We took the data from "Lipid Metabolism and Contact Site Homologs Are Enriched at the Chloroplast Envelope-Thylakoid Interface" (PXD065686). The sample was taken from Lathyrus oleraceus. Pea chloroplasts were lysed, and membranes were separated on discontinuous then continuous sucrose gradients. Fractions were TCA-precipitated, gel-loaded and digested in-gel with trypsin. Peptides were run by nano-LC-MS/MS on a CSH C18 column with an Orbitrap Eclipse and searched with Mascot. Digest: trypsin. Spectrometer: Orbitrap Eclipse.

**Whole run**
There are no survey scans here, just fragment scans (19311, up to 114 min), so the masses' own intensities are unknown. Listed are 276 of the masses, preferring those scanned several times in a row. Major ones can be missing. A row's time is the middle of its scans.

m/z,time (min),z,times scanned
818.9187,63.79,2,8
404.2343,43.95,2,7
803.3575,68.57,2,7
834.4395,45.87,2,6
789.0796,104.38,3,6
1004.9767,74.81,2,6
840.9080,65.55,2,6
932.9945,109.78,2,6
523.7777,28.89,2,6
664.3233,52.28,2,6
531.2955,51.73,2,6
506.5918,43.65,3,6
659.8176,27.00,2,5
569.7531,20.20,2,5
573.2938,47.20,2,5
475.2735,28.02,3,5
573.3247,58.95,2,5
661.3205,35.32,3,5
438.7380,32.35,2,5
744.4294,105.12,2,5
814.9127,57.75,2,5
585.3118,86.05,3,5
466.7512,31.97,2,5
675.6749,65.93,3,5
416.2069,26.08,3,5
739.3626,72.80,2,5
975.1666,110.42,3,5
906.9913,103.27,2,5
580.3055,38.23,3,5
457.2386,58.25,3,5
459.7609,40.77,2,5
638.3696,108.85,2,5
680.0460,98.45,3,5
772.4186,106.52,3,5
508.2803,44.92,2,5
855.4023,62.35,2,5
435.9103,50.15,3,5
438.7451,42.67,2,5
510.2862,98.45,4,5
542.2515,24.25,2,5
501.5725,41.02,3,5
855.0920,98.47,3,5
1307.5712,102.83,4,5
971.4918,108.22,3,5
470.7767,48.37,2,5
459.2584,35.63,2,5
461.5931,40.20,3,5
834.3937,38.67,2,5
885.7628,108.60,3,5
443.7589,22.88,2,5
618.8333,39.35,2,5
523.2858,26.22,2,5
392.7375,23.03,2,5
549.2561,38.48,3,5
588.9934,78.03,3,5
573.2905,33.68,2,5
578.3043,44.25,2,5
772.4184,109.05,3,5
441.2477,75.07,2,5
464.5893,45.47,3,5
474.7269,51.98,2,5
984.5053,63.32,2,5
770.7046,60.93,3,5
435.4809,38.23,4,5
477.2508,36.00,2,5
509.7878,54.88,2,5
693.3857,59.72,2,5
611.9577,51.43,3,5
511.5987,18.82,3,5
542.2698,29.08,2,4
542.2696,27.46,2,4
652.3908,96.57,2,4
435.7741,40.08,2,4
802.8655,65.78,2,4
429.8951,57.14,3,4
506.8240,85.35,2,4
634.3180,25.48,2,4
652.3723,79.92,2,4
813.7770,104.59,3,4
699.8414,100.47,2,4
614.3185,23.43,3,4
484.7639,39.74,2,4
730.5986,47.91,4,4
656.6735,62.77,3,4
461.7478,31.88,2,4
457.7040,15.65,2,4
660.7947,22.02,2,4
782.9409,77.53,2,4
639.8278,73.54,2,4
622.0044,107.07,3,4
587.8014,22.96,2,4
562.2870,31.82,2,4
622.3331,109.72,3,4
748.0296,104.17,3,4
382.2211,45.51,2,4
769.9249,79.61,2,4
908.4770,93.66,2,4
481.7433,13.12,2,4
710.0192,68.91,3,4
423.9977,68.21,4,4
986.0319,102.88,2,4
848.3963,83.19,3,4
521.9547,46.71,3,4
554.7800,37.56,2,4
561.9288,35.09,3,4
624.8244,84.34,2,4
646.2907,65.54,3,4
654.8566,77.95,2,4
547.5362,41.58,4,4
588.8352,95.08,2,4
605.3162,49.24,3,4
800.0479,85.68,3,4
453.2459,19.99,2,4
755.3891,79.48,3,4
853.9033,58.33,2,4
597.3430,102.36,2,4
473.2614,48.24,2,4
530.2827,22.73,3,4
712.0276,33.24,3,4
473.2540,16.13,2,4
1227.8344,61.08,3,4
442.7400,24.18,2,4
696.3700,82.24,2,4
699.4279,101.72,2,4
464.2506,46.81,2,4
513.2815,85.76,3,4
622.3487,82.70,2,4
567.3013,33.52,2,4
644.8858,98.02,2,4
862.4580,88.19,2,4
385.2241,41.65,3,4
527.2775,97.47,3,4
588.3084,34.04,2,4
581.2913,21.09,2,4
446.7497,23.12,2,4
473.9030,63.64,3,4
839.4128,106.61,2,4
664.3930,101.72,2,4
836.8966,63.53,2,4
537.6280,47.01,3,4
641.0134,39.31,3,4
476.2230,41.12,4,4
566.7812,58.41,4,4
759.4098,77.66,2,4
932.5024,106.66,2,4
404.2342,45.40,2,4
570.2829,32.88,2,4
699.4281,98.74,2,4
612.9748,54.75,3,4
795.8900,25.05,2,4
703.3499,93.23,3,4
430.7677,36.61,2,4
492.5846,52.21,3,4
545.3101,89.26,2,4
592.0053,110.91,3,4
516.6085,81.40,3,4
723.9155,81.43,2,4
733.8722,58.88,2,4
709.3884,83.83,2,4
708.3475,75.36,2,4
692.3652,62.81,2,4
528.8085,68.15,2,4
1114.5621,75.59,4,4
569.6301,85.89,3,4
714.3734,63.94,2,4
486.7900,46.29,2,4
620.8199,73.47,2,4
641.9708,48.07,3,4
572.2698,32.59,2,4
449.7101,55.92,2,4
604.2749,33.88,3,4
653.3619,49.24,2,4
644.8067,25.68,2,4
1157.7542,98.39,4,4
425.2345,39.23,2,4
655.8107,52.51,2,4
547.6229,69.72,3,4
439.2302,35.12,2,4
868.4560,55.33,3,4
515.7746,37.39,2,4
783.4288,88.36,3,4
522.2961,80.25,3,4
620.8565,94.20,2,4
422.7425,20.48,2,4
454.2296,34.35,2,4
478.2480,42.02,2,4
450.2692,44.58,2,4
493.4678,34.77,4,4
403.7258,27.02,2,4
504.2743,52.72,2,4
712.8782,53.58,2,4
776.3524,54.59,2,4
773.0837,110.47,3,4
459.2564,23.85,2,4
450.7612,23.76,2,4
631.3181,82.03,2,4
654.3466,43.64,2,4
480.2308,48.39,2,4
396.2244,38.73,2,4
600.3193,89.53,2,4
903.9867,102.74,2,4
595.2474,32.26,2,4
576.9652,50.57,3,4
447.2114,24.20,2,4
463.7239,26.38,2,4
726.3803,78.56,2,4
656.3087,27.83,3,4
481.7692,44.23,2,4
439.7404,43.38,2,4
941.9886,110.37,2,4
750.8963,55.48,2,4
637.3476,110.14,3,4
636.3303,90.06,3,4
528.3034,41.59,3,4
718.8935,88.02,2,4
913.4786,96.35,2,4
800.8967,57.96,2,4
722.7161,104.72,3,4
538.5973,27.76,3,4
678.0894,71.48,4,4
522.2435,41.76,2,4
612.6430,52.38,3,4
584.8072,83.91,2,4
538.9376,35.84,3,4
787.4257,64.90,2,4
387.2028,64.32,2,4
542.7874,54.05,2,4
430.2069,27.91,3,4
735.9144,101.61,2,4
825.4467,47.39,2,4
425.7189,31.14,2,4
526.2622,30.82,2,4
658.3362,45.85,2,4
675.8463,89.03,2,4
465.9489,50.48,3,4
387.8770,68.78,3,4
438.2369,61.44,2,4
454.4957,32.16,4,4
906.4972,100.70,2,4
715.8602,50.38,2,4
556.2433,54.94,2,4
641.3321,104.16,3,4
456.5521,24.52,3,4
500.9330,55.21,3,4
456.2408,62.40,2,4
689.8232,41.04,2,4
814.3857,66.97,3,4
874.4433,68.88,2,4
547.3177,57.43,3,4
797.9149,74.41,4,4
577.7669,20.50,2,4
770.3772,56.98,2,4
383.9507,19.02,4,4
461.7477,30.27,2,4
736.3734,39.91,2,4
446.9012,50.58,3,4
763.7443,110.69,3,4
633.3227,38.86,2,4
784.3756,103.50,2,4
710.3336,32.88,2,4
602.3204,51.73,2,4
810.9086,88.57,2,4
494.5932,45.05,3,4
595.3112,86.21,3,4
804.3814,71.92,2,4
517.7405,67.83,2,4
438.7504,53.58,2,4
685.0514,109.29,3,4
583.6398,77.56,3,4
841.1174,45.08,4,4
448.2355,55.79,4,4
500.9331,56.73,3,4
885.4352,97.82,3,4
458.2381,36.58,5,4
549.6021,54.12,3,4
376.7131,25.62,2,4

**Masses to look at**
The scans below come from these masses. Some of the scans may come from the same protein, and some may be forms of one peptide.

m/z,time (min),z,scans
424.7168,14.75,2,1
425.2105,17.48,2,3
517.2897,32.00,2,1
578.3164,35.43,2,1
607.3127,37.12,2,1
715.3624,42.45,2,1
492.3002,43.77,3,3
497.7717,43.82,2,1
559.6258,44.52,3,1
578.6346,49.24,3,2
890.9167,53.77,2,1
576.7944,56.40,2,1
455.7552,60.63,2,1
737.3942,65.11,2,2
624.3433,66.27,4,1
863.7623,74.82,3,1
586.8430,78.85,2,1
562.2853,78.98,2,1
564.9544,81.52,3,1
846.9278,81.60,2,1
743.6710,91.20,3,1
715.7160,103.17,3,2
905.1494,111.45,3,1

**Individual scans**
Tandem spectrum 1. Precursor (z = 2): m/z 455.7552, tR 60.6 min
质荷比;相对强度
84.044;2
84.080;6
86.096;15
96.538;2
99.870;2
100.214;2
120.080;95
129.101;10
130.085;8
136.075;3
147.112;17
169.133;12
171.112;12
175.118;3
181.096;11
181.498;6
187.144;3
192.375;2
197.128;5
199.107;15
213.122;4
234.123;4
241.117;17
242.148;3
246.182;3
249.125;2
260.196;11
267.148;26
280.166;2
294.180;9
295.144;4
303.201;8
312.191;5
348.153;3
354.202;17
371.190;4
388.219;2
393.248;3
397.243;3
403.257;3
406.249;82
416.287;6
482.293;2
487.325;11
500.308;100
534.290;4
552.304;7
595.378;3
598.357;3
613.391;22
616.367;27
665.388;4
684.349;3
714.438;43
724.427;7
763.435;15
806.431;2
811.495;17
Candidate peptides:
1. FFEAIGVK [99%]
Ions assigned: {"147.112": "y1", "246.182": "y2", "303.201": "y3", "416.287": "y4", "487.325": "y5", "616.367": "y6", "763.435": "y7", "295.144": "b2", "129.101": "y1-H2O", "130.085": "y1-NH3", "598.357": "y6-H2O", "267.148": "a2", "242.148": "AIG internal", "348.153": "FEA internal", "371.190": "EAIG internal", "84.044": "imm(E-H2O)", "84.080": "imm(K-NH3)", "86.096": "imm(L/I)", "120.080": "imm(F)"}

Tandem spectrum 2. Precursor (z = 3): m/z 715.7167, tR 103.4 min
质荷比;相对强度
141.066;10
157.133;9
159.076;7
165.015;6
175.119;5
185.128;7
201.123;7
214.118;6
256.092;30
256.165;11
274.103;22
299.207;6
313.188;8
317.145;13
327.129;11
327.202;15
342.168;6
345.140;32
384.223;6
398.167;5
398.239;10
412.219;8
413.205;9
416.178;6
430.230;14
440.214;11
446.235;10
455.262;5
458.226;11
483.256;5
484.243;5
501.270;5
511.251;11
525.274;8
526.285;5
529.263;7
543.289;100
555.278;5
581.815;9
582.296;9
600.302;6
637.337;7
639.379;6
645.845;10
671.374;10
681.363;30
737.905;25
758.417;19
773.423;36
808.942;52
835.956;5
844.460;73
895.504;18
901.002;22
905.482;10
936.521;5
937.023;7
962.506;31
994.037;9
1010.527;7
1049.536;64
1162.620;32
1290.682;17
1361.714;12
Candidate peptides:
1. GTDALAAALAQLSGFSKPPSSR [99%]
Ions assigned: {"175.119": "y1", "446.235": "y4", "543.289": "y5", "758.417": "y7", "905.482": "y8", "962.506": "y9", "1049.536": "y10", "525.274": "y10^2", "1162.620": "y11", "581.815": "y11^2", "1290.682": "y12", "645.845": "y12^2", "1361.714": "y13", "681.363": "y13^2", "737.905": "y14^2", "773.423": "y15^2", "808.942": "y16^2", "844.460": "y17^2", "901.002": "y18^2", "936.521": "y19^2", "994.037": "y20^2", "159.076": "b2", "274.103": "b3", "345.140": "b4", "458.226": "b5", "529.263": "b6", "600.302": "b7", "637.337": "y12-NH3^2", "141.066": "b2-H2O", "256.092": "b3-H2O", "327.129": "b4-H2O", "440.214": "b5-H2O", "511.251": "b6-H2O", "317.145": "a4", "430.230": "a5", "501.270": "a6", "157.133": "AL-CO internal", "185.128": "AL internal", "201.123": "LS internal", "214.118": "AAA internal", "256.165": "ALA internal", "313.188": "LAQ internal", "327.202": "ALAA internal", "384.223": "ALAQ internal", "937.023": "y19^2 isotope"}

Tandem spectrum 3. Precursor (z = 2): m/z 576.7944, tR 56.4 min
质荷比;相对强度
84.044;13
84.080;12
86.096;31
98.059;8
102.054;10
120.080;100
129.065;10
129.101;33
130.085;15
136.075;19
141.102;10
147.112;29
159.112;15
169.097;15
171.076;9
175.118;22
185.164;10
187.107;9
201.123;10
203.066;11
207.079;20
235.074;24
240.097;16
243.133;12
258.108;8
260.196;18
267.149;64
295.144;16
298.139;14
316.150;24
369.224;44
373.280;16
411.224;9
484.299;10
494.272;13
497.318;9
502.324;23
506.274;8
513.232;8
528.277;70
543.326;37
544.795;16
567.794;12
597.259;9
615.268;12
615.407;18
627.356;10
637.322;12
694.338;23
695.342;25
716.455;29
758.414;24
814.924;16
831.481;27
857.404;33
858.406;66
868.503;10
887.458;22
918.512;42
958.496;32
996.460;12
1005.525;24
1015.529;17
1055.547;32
Candidate peptides:
1. M(ox)SSDTLELLK [99%]
Ions assigned: {"147.112": "y1", "260.196": "y2", "373.280": "y3", "502.324": "y4", "615.407": "y5", "716.455": "y6", "831.481": "y7", "918.512": "y8", "235.074": "b2", "129.101": "y1-H2O", "130.085": "y1-NH3", "494.272": "y9-H2O^2", "171.076": "b2-CH4SO", "258.108": "b3-CH4SO", "207.079": "a2", "544.795": "parent-CH4SO^2", "567.794": "parent-H2O^2", "84.044": "imm(E-H2O)", "84.080": "imm(K-NH3)", "86.096": "imm(L/I)", "102.054": "imm(E)"}
Further peaks fit a co-eluting peptide: FFYGPETYK (2+), giving b2 295.144, y3 411.224, y5 637.322, y6 694.338, y7 857.404

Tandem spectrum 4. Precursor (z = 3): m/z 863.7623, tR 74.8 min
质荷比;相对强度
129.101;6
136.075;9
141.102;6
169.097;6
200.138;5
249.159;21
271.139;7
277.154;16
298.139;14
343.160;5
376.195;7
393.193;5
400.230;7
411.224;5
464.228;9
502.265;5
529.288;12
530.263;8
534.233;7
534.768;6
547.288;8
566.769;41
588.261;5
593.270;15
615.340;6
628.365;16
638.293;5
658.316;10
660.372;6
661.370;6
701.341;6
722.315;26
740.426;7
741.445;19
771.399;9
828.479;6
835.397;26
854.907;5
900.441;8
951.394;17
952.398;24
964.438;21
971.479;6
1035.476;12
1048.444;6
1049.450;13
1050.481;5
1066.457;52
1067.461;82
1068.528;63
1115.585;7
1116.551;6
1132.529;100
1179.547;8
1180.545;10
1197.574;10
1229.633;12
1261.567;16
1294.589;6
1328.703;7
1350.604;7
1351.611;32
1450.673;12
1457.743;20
Candidate peptides:
1. AKDTIVLSTGENVEPAELEEAAM(ox)R [99%]
Ions assigned: {"393.193": "y3", "464.228": "y4", "593.270": "y5", "722.315": "y6", "835.397": "y7", "964.438": "y8", "1035.476": "y9", "1132.529": "y10", "566.769": "y10^2", "1261.567": "y11", "200.138": "b2", "628.365": "b6", "741.445": "b7", "828.479": "b8", "1115.585": "b11", "1229.633": "b12", "1328.703": "b13", "1457.743": "b14", "400.230": "y4-CH4SO", "658.316": "y6-CH4SO", "771.399": "y7-CH4SO", "900.441": "y8-CH4SO", "971.479": "y9-CH4SO", "1068.528": "y10-CH4SO", "534.768": "y10-CH4SO^2", "1197.574": "y11-CH4SO", "298.139": "b3-NH3", "141.102": "PA-CO internal", "169.097": "PA internal", "343.160": "ENV internal", "411.224": "PAEL internal"}

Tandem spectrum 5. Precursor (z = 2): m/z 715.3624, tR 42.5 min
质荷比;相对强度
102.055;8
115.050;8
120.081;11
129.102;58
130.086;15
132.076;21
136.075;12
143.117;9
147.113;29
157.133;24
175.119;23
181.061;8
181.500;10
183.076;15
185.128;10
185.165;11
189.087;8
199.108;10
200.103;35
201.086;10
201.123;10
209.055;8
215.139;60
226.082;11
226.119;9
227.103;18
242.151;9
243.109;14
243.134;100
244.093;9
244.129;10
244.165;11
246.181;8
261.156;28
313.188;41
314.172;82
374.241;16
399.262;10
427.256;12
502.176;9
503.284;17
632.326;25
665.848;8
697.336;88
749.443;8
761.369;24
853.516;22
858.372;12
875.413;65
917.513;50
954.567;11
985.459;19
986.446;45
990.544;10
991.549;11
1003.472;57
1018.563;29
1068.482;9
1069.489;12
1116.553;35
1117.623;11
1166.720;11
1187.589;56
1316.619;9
Candidate peptides:
1. LEALQNEEELNK [99%]
Ions assigned: {"147.113": "y1", "261.156": "y2", "374.241": "y3", "503.284": "y4", "632.326": "y5", "761.369": "y6", "875.413": "y7", "1003.472": "y8", "1116.553": "y9", "1187.589": "y10", "243.134": "b2", "314.172": "b3", "427.256": "b4", "129.102": "y1-H2O", "130.086": "y1-NH3", "244.129": "y2-NH3", "985.459": "y8-H2O", "986.446": "y8-NH3", "215.139": "a2", "399.262": "a4", "157.133": "AL-CO internal", "183.076": "EA-H2O internal", "185.128": "AL internal", "201.086": "EA internal", "226.082": "NE-H2O internal", "242.151": "LQ internal", "243.109": "QN internal", "244.093": "NE internal", "313.188": "ALQ internal", "502.176": "NEEE internal", "102.055": "imm(E)"}

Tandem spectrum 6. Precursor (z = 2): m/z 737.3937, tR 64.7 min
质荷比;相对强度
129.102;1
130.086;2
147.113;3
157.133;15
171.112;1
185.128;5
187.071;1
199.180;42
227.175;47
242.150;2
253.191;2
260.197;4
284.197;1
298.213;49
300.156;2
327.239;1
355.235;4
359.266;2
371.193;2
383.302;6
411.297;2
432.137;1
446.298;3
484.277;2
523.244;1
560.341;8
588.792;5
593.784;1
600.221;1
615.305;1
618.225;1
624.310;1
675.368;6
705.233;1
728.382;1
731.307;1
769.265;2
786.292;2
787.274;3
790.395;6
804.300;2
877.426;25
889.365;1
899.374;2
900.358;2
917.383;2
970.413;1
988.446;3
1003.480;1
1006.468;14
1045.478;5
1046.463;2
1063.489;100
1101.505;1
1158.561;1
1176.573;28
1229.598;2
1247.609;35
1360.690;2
Candidate peptides:
1. ILAIGESDDNSVIK [99%]
Ions assigned: {"147.113": "y1", "260.197": "y2", "359.266": "y3", "446.298": "y4", "560.341": "y5", "675.368": "y6", "790.395": "y7", "877.426": "y8", "1006.468": "y9", "1063.489": "y10", "1176.573": "y11", "588.792": "y11^2", "1247.609": "y12", "624.310": "y12^2", "1360.690": "y13", "227.175": "b2", "298.213": "b3", "411.297": "b4", "129.102": "y1-H2O", "130.086": "y1-NH3", "1045.478": "y10-H2O", "1046.463": "y10-NH3", "523.244": "y10-H2O^2", "1158.561": "y11-H2O", "1229.598": "y12-H2O", "615.305": "y12-H2O^2", "199.180": "a2", "383.302": "a4", "728.382": "parent-H2O^2", "157.133": "LA-CO internal", "171.112": "IG internal", "185.128": "LA internal", "187.071": "GE internal", "242.150": "AIG internal", "300.156": "IGE internal", "355.235": "LAIG internal", "371.193": "AIGE internal", "432.137": "SDDN internal"}

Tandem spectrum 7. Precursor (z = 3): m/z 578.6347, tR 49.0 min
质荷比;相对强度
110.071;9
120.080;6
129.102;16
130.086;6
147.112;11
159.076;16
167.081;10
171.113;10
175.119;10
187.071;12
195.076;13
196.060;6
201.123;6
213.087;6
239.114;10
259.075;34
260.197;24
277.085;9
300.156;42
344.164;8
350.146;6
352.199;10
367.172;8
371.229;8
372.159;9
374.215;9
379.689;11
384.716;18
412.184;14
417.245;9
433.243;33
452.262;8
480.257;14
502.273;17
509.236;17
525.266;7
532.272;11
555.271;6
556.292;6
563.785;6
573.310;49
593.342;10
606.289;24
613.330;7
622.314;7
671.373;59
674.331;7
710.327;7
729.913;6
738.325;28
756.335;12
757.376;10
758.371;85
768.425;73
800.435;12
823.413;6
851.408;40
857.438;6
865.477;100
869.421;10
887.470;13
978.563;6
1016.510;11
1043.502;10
Candidate peptides:
1. EM(ox)IQTHLPPPAQDIK [99%]
Ions assigned: {"147.112": "y1", "260.197": "y2", "671.373": "y6", "768.425": "y7", "384.716": "y7^2", "865.477": "y8", "433.243": "y8^2", "978.563": "y9", "277.085": "b2", "756.335": "b6", "869.421": "b7", "129.102": "y1-H2O", "130.086": "y1-NH3", "213.087": "b2-CH4SO", "259.075": "b2-H2O", "372.159": "b3-H2O", "738.325": "b6-H2O", "851.408": "b7-H2O", "239.114": "TH internal", "352.199": "THL internal", "367.172": "QTH internal", "412.184": "PAQD internal", "480.257": "IQTH internal", "509.236": "PPAQD internal", "525.266": "PAQDI internal", "606.289": "PPPAQD internal", "110.071": "imm(H)"}

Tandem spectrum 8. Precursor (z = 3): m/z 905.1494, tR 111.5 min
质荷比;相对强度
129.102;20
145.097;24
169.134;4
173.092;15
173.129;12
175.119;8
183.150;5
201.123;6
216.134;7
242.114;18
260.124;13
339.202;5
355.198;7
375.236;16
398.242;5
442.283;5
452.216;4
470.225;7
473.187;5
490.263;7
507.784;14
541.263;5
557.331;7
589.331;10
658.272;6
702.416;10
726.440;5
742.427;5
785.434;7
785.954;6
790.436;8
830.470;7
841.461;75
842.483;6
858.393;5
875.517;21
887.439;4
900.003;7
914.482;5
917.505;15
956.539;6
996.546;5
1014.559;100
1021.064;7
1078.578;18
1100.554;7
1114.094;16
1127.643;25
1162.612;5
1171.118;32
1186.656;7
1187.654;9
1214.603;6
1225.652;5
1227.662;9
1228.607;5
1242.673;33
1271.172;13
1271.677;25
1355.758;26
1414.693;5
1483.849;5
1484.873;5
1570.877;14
Candidate peptides:
1. TASLNADELDISKLDLPSQLVDSLR [99%]
Ions assigned: {"175.119": "y1", "375.236": "y3", "490.263": "y4", "589.331": "y5", "702.416": "y6", "830.470": "y7", "917.505": "y8", "1014.559": "y9", "507.784": "y9^2", "1127.643": "y10", "1242.673": "y11", "1355.758": "y12", "1483.849": "y13", "742.427": "y13^2", "1570.877": "y14", "842.483": "y15^2", "900.003": "y16^2", "956.539": "y17^2", "1021.064": "y18^2", "1078.578": "y19^2", "1114.094": "y20^2", "1171.118": "y21^2", "1227.662": "y22^2", "1271.172": "y23^2", "173.092": "b2", "260.124": "b3", "996.546": "y9-H2O", "1225.652": "y11-NH3", "1162.612": "y21-NH3^2", "242.114": "b3-H2O", "355.198": "b4-H2O", "470.225": "b5-NH3", "541.263": "b6-NH3", "145.097": "a2", "173.129": "SL-CO internal", "201.123": "SL internal", "216.134": "SK internal", "473.187": "DELD internal", "1271.677": "y23^2 isotope"}

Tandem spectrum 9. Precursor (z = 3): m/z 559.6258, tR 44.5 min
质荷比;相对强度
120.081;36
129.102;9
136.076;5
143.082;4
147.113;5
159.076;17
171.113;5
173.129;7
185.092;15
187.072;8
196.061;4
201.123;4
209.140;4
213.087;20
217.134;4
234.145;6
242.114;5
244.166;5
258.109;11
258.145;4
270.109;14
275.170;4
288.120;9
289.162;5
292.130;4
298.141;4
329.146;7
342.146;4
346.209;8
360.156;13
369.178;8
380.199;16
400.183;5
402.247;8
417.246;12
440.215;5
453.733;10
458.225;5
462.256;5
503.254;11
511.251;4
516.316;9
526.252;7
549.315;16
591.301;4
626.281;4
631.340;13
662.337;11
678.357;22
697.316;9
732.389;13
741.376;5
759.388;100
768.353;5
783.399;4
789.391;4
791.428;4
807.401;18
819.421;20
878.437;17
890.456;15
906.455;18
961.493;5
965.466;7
Candidate peptides:
1. IGKPTNTSAEEFLNR [99%]
Ions assigned: {"289.162": "y2", "402.247": "y3", "549.315": "y4", "678.357": "y5", "807.401": "y6", "878.437": "y7", "965.466": "y8", "171.113": "b2", "789.391": "y6-H2O", "270.109": "SAE-H2O internal", "288.120": "SAE internal", "120.081": "imm(F)"}
Further peaks fit a co-eluting peptide: DPFPAEVESK (2+), giving y1 147.113, b2 213.087, y2 234.145, b3 360.156, y4 462.256, y5 591.301, y6 662.337, y7 759.388, y8 906.455

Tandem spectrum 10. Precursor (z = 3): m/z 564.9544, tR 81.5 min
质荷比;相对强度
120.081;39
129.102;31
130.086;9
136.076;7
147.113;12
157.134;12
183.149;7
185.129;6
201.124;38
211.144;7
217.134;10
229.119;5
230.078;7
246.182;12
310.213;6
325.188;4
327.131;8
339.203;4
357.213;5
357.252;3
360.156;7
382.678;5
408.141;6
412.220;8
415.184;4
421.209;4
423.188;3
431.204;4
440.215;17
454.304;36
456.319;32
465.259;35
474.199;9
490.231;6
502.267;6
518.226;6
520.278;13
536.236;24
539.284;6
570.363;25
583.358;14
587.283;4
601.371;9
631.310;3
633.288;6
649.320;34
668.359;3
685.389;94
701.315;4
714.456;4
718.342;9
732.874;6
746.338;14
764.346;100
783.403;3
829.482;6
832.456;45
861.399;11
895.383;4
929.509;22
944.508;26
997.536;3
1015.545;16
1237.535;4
Candidate peptides:
1. DLKYEDPFDNPLVK [99%]
Ions assigned: {"147.113": "y1", "246.182": "y2", "456.319": "y4", "570.363": "y5", "685.389": "y6", "832.456": "y7", "929.509": "y8", "465.259": "y8^2", "732.874": "y12^2", "229.119": "b2", "357.213": "b3", "520.278": "b4", "649.320": "b5", "764.346": "b6", "382.678": "b6^2", "861.399": "b7", "431.204": "b7^2", "1237.535": "b10", "129.102": "y1-H2O", "130.086": "y1-NH3", "668.359": "y6-NH3", "339.203": "b3-H2O", "502.267": "b4-H2O", "631.310": "b5-H2O", "746.338": "b6-H2O", "201.124": "a2", "183.149": "PL-CO internal", "211.144": "PL internal", "230.078": "DN internal", "310.213": "PLV internal", "325.188": "NPL internal", "327.131": "DNP internal", "360.156": "DPF internal", "408.141": "YED internal", "421.209": "KYE internal", "440.215": "DNPL internal", "474.199": "PFDN internal", "536.236": "KYED internal", "120.081": "imm(F)", "136.076": "imm(Y)"}
Further peaks fit a co-eluting peptide: LADDLFPPLK (2+), giving b2 185.129, y3 357.252, b4 415.184, y4 454.304, y5 601.371, y6 714.456, y7 829.482, y8 944.508, y9 1015.545

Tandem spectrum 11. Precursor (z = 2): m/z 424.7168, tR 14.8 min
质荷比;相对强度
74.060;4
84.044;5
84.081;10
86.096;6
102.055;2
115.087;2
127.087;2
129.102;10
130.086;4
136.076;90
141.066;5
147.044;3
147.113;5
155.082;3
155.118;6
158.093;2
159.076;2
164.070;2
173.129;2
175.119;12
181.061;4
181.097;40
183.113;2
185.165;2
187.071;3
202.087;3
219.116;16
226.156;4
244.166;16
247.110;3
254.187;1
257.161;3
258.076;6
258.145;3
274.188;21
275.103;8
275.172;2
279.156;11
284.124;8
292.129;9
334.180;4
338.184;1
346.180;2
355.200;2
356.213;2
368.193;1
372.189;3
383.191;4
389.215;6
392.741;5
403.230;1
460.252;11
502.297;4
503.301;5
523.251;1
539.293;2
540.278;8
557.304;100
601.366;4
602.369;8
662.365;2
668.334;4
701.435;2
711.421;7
Candidate peptides:
1. YQPGEVR [99%]
Ions assigned: {"175.119": "y1", "274.188": "y2", "403.230": "y3", "460.252": "y4", "557.304": "y5", "279.156": "y5^2", "292.129": "b2", "158.093": "y1-NH3", "257.161": "y2-NH3", "539.293": "y5-H2O", "540.278": "y5-NH3", "668.334": "y6-NH3", "334.180": "y6-H2O^2", "275.103": "b2-NH3", "127.087": "PG-CO internal", "155.082": "PG internal", "159.076": "GE-CO internal", "187.071": "GE internal", "284.124": "PGE internal", "383.191": "PGEV internal", "84.044": "imm(E-H2O)", "102.055": "imm(E)", "136.076": "imm(Y)"}
Further peaks fit a co-eluting peptide: M(ox)VVINQK (2+), giving y1 147.113, b2 247.110, y2 275.172, b3 346.180, y3 389.215, y4 502.297, y5 601.366

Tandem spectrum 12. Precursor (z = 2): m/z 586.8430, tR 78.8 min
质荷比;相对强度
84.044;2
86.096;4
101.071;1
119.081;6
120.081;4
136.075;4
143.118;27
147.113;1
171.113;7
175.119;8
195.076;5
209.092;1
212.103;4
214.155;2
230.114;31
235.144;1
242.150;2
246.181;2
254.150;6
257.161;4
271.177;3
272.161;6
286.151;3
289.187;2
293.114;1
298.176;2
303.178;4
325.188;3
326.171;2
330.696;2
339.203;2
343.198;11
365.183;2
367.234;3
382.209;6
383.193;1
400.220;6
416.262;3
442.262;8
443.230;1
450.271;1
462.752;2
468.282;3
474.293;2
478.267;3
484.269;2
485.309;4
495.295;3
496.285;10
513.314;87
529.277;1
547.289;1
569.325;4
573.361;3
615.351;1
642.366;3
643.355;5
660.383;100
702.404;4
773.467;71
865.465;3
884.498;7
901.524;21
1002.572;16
Candidate peptides:
1. GITQLFPIQR [99%]
Ions assigned: {"175.119": "y1", "303.178": "y2", "416.262": "y3", "513.314": "y4", "330.696": "y5^2", "773.467": "y6", "901.524": "y7", "1002.572": "y8", "171.113": "b2", "272.161": "b3", "400.220": "b4", "286.151": "y2-NH3", "884.498": "y7-NH3", "254.150": "b3-H2O", "382.209": "b4-H2O", "383.193": "b4-NH3", "495.295": "b5-H2O", "642.366": "b6-H2O", "143.118": "a2", "212.103": "TQ-H2O internal", "214.155": "QL-CO internal", "230.114": "TQ internal", "242.150": "QL internal", "325.188": "ITQ-H2O internal", "339.203": "PIQ internal", "343.198": "ITQ internal", "84.044": "imm(Q-NH3)", "86.096": "imm(L/I)", "101.071": "imm(Q)", "120.081": "imm(F)"}

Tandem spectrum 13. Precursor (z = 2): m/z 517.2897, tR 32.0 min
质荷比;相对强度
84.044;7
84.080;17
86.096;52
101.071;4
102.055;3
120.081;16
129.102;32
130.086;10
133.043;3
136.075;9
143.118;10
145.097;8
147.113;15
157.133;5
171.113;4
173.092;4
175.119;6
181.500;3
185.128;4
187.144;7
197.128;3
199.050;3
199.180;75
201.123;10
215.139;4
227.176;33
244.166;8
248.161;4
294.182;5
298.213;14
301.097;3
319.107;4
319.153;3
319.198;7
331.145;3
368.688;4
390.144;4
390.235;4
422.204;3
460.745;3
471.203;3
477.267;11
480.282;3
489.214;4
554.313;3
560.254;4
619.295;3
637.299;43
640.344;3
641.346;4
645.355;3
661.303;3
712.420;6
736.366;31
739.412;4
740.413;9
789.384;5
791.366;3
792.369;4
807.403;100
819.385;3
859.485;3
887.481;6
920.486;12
Candidate peptides:
1. LLAVC(cam)SAATK [99%]
Ions assigned: {"147.113": "y1", "248.161": "y2", "319.198": "y3", "390.235": "y4", "477.267": "y5", "637.299": "y6", "319.153": "y6^2", "736.366": "y7", "368.688": "y7^2", "807.403": "y8", "920.486": "y9", "460.745": "y9^2", "227.176": "b2", "298.213": "b3", "129.102": "y1-H2O", "130.086": "y1-NH3", "199.180": "a2", "143.118": "AV-CO internal", "145.097": "AT-CO internal", "157.133": "LA-CO internal", "171.113": "AV internal", "173.092": "AT internal", "185.128": "LA internal", "301.097": "C(cam)SA-H2O internal", "319.107": "C(cam)SA internal", "331.145": "AVC(cam) internal", "390.144": "C(cam)SAA internal", "84.080": "imm(K-NH3)", "86.096": "imm(L/I)", "133.043": "imm(C(cam))"}

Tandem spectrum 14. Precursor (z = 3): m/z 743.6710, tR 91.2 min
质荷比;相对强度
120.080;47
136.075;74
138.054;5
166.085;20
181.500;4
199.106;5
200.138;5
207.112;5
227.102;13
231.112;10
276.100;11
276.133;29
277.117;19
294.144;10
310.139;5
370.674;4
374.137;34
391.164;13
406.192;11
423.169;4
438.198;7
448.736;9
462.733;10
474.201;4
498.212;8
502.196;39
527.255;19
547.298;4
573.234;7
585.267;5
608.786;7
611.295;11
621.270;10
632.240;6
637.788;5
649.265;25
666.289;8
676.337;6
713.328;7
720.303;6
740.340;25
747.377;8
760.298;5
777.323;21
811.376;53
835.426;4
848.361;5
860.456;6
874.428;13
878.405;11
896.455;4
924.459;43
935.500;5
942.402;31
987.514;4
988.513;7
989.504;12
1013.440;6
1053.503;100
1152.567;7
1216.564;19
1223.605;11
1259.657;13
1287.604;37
Candidate peptides:
1. AM(ox)AAHLEALEYAPEM(ox)QFQF [99%]
Ions assigned: {"166.085": "y1", "294.144": "y2", "942.402": "y7", "1013.440": "y8", "498.212": "b5", "611.295": "b6", "740.340": "b7", "370.674": "b7^2", "811.376": "b8", "406.192": "b8^2", "924.459": "b9", "462.733": "b9^2", "1053.503": "b10", "527.255": "b10^2", "1216.564": "b11", "608.786": "b11^2", "1287.604": "b12", "276.133": "y2-H2O", "277.117": "y2-NH3", "878.405": "y7-CH4SO", "547.298": "b6-CH4SO", "676.337": "b7-CH4SO", "747.377": "b8-CH4SO", "860.456": "b9-CH4SO", "989.504": "b10-CH4SO", "1152.567": "b11-CH4SO", "1223.605": "b12-CH4SO", "199.106": "PE-CO internal", "227.102": "PE internal", "276.100": "M(ox)Q internal", "374.137": "PEM(ox) internal", "423.169": "M(ox)QF internal", "502.196": "PEM(ox)Q internal", "649.265": "PEM(ox)QF internal", "777.323": "PEM(ox)QFQ internal", "120.080": "imm(F)", "136.075": "imm(Y)"}

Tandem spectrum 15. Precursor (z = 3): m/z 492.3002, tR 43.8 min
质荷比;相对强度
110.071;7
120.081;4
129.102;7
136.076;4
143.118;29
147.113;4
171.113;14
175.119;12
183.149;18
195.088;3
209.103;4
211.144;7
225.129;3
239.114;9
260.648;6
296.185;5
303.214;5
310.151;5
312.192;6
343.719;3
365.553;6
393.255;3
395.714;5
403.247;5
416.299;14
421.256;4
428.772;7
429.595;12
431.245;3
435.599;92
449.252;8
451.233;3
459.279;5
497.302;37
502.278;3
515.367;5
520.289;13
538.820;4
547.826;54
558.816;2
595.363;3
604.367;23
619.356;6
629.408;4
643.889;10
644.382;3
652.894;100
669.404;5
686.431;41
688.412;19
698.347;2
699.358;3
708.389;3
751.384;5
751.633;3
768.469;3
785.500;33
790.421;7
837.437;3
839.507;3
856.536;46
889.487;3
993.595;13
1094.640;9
Candidate peptides:
1. VAPLTHAVGNVLKR [99%]
Ions assigned: {"175.119": "y1", "303.214": "y2", "416.299": "y3", "515.367": "y4", "629.408": "y5", "686.431": "y6", "343.719": "y6^2", "785.500": "y7", "393.255": "y7^2", "856.536": "y8", "428.772": "y8^2", "993.595": "y9", "497.302": "y9^2", "1094.640": "y10", "547.826": "y10^2", "604.367": "y11^2", "403.247": "y11^3", "652.894": "y12^2", "435.599": "y12^3", "688.412": "y13^2", "459.279": "y13^3", "171.113": "b2", "619.356": "b6", "669.404": "y6-NH3", "768.469": "y7-NH3", "839.507": "y8-NH3", "538.820": "y10-H2O^2", "595.363": "y11-H2O^2", "643.889": "y12-H2O^2", "644.382": "y12-NH3^2", "143.118": "a2", "183.149": "PL-CO internal", "209.103": "HA internal", "211.144": "PL internal", "239.114": "TH internal", "310.151": "THA internal", "312.192": "PLT internal", "449.252": "PLTH internal", "520.289": "PLTHA internal", "110.071": "imm(H)"}

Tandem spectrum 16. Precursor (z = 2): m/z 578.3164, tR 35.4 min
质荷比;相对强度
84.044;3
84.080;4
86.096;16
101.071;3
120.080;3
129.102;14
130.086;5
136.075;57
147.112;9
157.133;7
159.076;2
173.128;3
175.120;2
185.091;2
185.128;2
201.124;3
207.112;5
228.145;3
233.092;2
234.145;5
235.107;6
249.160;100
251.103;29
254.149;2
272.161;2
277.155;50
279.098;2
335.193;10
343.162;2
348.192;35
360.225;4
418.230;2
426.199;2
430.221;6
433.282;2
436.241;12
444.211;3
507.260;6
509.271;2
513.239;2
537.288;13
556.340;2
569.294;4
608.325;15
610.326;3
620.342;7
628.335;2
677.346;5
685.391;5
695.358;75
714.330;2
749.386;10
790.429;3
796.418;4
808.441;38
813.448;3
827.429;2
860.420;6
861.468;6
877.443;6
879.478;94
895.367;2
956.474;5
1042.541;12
Candidate peptides:
1. LYAISATTTSK [99%]
Ions assigned: {"147.112": "y1", "234.145": "y2", "335.193": "y3", "436.241": "y4", "537.288": "y5", "608.325": "y6", "695.358": "y7", "808.441": "y8", "879.478": "y9", "1042.541": "y10", "277.155": "b2", "348.192": "b3", "129.102": "y1-H2O", "130.086": "y1-NH3", "418.230": "y4-H2O", "677.346": "y7-H2O", "790.429": "y8-H2O", "861.468": "y9-H2O", "249.160": "a2", "157.133": "AI-CO internal", "159.076": "SA internal", "173.128": "IS-CO internal", "185.128": "AI internal", "201.124": "IS internal", "207.112": "YA-CO internal", "235.107": "YA internal", "254.149": "AIS-H2O internal", "272.161": "AIS internal", "84.080": "imm(K-NH3)", "86.096": "imm(L/I)", "136.075": "imm(Y)"}

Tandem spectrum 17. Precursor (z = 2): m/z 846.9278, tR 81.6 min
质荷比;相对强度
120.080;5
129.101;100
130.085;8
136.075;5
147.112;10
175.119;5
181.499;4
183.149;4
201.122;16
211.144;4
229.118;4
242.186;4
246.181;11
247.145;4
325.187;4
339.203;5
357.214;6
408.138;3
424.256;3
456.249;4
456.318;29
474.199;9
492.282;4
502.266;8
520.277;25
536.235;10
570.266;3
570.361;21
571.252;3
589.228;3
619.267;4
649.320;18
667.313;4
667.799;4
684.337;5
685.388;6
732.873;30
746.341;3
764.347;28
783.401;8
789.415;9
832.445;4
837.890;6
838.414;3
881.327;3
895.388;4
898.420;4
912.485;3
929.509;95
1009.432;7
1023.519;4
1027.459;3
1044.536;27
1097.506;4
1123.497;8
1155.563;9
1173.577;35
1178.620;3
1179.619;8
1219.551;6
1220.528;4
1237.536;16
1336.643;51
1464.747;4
The same neutral mass as scan 10, in a different charge state and at about the same time. Shared peaks include scan 10's b10, y1, y2, y4, y5, y6, y8 and y12^2.
Candidate peptides:
1. DLKYEDPFDNPLVK [99%]
Ions assigned: {"147.112": "y1", "246.181": "y2", "456.318": "y4", "570.361": "y5", "685.388": "y6", "929.509": "y8", "1044.536": "y9", "1173.577": "y10", "1336.643": "y11", "1464.747": "y12", "732.873": "y12^2", "789.415": "y13^2", "229.118": "b2", "357.214": "b3", "520.277": "b4", "649.320": "b5", "764.347": "b6", "1123.497": "b9", "1237.536": "b10", "619.267": "b10^2", "667.799": "b11^2", "129.101": "y1-H2O", "130.085": "y1-NH3", "912.485": "y8-NH3", "456.249": "y8-H2O^2", "1155.563": "y10-H2O", "339.203": "b3-H2O", "502.266": "b4-H2O", "746.341": "b6-H2O", "201.122": "a2", "492.282": "a4", "838.414": "parent-NH3^2", "183.149": "PL-CO internal", "211.144": "PL internal", "242.186": "LK internal", "325.187": "NPL internal", "408.138": "YED internal", "424.256": "NPLV internal", "474.199": "PFDN internal", "536.235": "KYED internal", "571.252": "PFDNP internal", "684.337": "PFDNPL internal", "120.080": "imm(F)", "136.075": "imm(Y)"}

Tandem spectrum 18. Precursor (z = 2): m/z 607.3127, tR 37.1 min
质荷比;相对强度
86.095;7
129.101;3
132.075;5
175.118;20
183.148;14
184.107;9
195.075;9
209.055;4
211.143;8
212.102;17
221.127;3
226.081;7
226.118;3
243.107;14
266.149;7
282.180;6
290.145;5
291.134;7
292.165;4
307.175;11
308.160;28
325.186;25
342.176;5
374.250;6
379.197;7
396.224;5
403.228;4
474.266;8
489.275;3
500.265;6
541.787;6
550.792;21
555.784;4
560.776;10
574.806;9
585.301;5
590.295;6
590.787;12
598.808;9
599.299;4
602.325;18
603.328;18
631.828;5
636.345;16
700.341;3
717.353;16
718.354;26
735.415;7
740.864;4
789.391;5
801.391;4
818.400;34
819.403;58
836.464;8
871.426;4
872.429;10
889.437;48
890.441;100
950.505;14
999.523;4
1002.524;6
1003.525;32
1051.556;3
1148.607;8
Candidate peptides:
1. NPLATDQALDR [99%]
Ions assigned: {"175.118": "y1", "290.145": "y2", "403.228": "y3", "474.266": "y4", "602.325": "y5", "717.353": "y6", "818.400": "y7", "889.437": "y8", "1002.524": "y9", "212.102": "b2", "325.186": "b3", "396.224": "b4", "585.301": "y5-NH3", "871.426": "y8-H2O", "195.075": "b2-NH3", "307.175": "b3-H2O", "308.160": "b3-NH3", "379.197": "b4-NH3", "184.107": "a2", "282.180": "PLA internal", "86.095": "imm(L/I)"}

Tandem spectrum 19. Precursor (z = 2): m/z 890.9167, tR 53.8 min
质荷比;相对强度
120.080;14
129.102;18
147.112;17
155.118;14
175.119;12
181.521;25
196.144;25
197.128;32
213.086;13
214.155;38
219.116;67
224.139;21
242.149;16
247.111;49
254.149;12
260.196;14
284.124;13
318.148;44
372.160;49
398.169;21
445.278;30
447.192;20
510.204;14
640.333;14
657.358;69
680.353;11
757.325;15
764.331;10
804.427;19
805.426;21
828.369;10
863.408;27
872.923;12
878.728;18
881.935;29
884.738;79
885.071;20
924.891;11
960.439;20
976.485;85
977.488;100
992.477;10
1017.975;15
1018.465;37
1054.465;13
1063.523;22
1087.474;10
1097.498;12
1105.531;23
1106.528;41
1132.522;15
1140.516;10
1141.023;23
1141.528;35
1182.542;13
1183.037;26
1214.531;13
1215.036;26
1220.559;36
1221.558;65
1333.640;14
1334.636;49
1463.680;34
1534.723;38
Candidate peptides: no reliable match

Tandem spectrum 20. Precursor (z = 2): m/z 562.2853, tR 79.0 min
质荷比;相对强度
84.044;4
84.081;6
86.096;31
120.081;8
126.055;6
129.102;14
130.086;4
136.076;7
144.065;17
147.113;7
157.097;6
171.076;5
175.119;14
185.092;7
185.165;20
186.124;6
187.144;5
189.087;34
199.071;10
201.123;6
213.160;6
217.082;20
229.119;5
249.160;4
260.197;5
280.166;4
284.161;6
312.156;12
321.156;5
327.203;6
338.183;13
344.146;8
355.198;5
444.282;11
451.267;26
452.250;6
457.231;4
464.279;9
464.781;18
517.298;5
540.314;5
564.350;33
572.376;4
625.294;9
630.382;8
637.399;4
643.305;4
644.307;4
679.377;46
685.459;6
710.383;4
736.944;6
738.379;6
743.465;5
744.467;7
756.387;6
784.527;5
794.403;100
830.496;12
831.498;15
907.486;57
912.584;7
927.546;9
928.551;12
Candidate peptides:
1. DTLDDILYR [99%]
Ions assigned: {"175.119": "y1", "338.183": "y2", "451.267": "y3", "564.350": "y4", "679.377": "y5", "794.403": "y6", "907.486": "y7", "217.082": "b2", "321.156": "y2-NH3", "199.071": "b2-H2O", "312.156": "b3-H2O", "189.087": "a2", "201.123": "LD-CO internal", "229.119": "LD internal", "344.146": "LDD internal", "457.231": "LDDI internal", "86.096": "imm(L/I)", "136.076": "imm(Y)"}

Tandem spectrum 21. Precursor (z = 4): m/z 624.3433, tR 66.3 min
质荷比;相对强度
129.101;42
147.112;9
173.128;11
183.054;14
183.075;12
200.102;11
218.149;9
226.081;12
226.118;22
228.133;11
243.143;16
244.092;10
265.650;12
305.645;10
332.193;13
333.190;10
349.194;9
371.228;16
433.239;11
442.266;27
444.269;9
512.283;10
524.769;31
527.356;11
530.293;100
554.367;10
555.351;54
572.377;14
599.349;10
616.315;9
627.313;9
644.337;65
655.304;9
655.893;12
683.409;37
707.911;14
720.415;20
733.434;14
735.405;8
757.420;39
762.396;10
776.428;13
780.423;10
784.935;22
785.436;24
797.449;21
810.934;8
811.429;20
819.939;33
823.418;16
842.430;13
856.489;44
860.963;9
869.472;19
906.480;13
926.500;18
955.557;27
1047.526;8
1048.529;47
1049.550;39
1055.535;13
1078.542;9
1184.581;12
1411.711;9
Candidate peptides:
1. KLEALQNEEELNKVVINPTNAK [99%]
Ions assigned: {"147.112": "y1", "218.149": "y2", "332.193": "y3", "433.239": "y4", "530.293": "y5", "265.650": "y5^2", "644.337": "y6", "757.420": "y7", "856.489": "y8", "955.557": "y9", "599.349": "y11^2", "655.893": "y12^2", "720.415": "y13^2", "784.935": "y14^2", "906.480": "y16^2", "371.228": "b3", "442.266": "b4", "555.351": "b5", "683.409": "b6", "797.449": "b7", "926.500": "b8", "1055.535": "b9", "1184.581": "b10", "1411.711": "b12", "819.939": "b14^2", "869.472": "b15^2", "129.101": "y1-H2O", "512.283": "y5-H2O", "627.313": "y6-NH3", "776.428": "y14-NH3^2", "780.423": "b7-NH3", "810.934": "b14-H2O^2", "811.429": "b14-NH3^2", "860.963": "b15-NH3^2", "527.356": "a5", "226.081": "NE-H2O internal", "228.133": "LN internal", "243.143": "NK internal", "244.092": "NE internal", "785.436": "y14^2 isotope"}

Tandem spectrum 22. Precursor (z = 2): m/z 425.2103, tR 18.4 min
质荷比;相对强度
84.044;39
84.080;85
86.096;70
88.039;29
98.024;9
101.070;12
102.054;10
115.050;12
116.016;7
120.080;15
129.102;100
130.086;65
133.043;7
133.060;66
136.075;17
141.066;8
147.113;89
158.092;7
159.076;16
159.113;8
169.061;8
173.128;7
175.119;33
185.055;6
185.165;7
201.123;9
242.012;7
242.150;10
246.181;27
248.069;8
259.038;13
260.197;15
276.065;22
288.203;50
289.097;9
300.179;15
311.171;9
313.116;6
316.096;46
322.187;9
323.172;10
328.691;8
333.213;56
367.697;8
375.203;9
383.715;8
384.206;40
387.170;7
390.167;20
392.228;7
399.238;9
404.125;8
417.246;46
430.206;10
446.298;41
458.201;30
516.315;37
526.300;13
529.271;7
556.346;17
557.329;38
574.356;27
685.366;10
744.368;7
Candidate peptides:
1. DC(cam)QLSVK [99%]
Ions assigned: {"147.113": "y1", "246.181": "y2", "333.213": "y3", "446.298": "y4", "574.356": "y5", "367.697": "y6^2", "276.065": "b2", "404.125": "b3", "129.102": "y1-H2O", "130.086": "y1-NH3", "556.346": "y5-H2O", "557.329": "y5-NH3", "88.039": "a1", "248.069": "a2", "84.044": "imm(Q-NH3)", "84.080": "imm(K-NH3)", "86.096": "imm(L/I)", "101.070": "imm(Q)", "133.043": "imm(C(cam))"}

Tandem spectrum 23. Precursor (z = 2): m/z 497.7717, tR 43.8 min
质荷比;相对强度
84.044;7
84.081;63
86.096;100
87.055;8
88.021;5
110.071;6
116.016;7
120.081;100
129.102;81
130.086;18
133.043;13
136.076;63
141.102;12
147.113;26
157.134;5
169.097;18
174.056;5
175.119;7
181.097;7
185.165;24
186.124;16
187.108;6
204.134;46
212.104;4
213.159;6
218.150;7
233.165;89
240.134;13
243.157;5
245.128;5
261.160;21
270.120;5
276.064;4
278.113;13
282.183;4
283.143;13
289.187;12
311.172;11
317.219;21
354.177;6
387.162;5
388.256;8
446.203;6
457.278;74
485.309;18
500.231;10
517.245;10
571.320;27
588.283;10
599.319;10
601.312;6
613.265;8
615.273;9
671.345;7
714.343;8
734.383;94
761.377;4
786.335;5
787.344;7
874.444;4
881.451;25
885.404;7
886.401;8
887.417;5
Candidate peptides:
1. LFYNPAAAK [99%]
Ions assigned: {"147.113": "y1", "218.150": "y2", "289.187": "y3", "457.278": "y5", "571.320": "y6", "734.383": "y7", "881.451": "y8", "261.160": "b2", "129.102": "y1-H2O", "130.086": "y1-NH3", "233.165": "a2", "141.102": "PA-CO internal", "169.097": "PA internal", "212.104": "NP internal", "240.134": "PAA internal", "278.113": "YN internal", "283.143": "NPA internal", "311.172": "PAAA internal", "354.177": "NPAA internal", "446.203": "YNPA internal", "84.081": "imm(K-NH3)", "86.096": "imm(L/I)", "87.055": "imm(N)", "120.081": "imm(F)", "136.076": "imm(Y)"}

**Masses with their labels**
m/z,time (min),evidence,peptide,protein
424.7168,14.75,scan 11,YQPGEVR,cytochrome-b5 reductase (A0A9D4XYP2)
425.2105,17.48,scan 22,DC(cam)QLSVK,ATP phosphoribosyltransferase (A0A9D5H1A3)
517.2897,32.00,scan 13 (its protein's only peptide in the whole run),LLAVC(cam)SAATK,Haloacid dehalogenase-like hydrolase domain-containing protein At4g39970 (A0A9D4VIG3) (rests on one peptide)
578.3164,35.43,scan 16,LYAISATTTSK,RNA helicase (A0A9D4XTH6)
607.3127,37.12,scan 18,NPLATDQALDR,Acyl-activating enzyme 16 (A0A9D4ZWQ7)
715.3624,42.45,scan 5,LEALQNEEELNK,Sister chromatid cohesion protein 1 (A0A9D4WI47)
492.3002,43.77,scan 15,VAPLTHAVGNVLKR,"Triose phosphate/phosphate translocator, chloroplastic (P21727)"
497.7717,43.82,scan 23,LFYNPAAAK,PIFI-like Ig-like domain-containing protein (A0A9D4VZM2)
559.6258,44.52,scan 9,IGKPTNTSAEEFLNR,DUF8204 domain-containing protein (A0A9D5A318)
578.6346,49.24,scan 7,EM(ox)IQTHLPPPAQDIK,cytochrome-b5 reductase (A0A9D4XYP2)
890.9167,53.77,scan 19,unknown,-
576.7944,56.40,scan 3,M(ox)SSDTLELLK,ATP phosphoribosyltransferase (A0A9D5H1A3)
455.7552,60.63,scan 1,FFEAIGVK,Acyl-activating enzyme 16 (A0A9D4ZWQ7)
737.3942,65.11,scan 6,ILAIGESDDNSVIK,magnesium-protoporphyrin IX monomethyl ester (oxidative) cyclase (A0A9D4XUV2)
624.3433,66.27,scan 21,KLEALQNEEELNKVVINPTNAK,Sister chromatid cohesion protein 1 (A0A9D4WI47)
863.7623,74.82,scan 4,AKDTIVLSTGENVEPAELEEAAM(ox)R,Acyl-activating enzyme 16 (A0A9D4ZWQ7)
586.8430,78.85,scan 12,GITQLFPIQR,RNA helicase (A0A9D4XTH6)
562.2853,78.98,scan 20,DTLDDILYR,DUF8204 domain-containing protein (A0A9D5A318)
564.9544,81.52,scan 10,DLKYEDPFDNPLVK,Sister chromatid cohesion protein 1 (A0A9D4WI47)
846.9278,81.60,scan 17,DLKYEDPFDNPLVK,Sister chromatid cohesion protein 1 (A0A9D4WI47)
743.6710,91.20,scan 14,AM(ox)AAHLEALEYAPEM(ox)QFQF,cytochrome-b5 reductase (A0A9D4XYP2)
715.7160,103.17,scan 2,GTDALAAALAQLSGFSKPPSSR,RNA helicase (A0A9D4XTH6)
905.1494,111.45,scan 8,TASLNADELDISKLDLPSQLVDSLR,RNA helicase (A0A9D4XTH6)

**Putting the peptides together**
- Scans 1, 4 and 18: 3 peptides of Acyl-activating enzyme 16 (KIW84_071919, A0A9D4ZWQ7). These scans cover residues 456-463, 532-542 and 576-599 of its 709 residues.
- Scans 2, 8, 12 and 16: 4 peptides of RNA helicase (KIW84_030752, A0A9D4XTH6). These scans cover residues 109-133, 136-145, 340-350 and 532-553 of its 784 residues.
- Scans 3 and 22: 2 peptides of ATP phosphoribosyltransferase (KIW84_015875, A0A9D5H1A3). These scans cover residues 141-157 of its 464 residues.
- Scans 5, 10, 17 and 21: 3 peptides of Sister chromatid cohesion protein 1 (KIW84_050274, A0A9D4WI47). These scans cover residues 132-145 and 252-273 of its 325 residues.
- Scans 7, 11 and 14: 3 peptides of cytochrome-b5 reductase (KIW84_032865, A0A9D4XYP2). These scans cover residues 145-151, 234-248 and 260-278 of its 278 residues.
- Scans 9 and 20: 2 peptides of DUF8204 domain-containing protein (KIW84_076181, A0A9D5A318). These scans cover residues 166-180 and 205-213 of its 216 residues.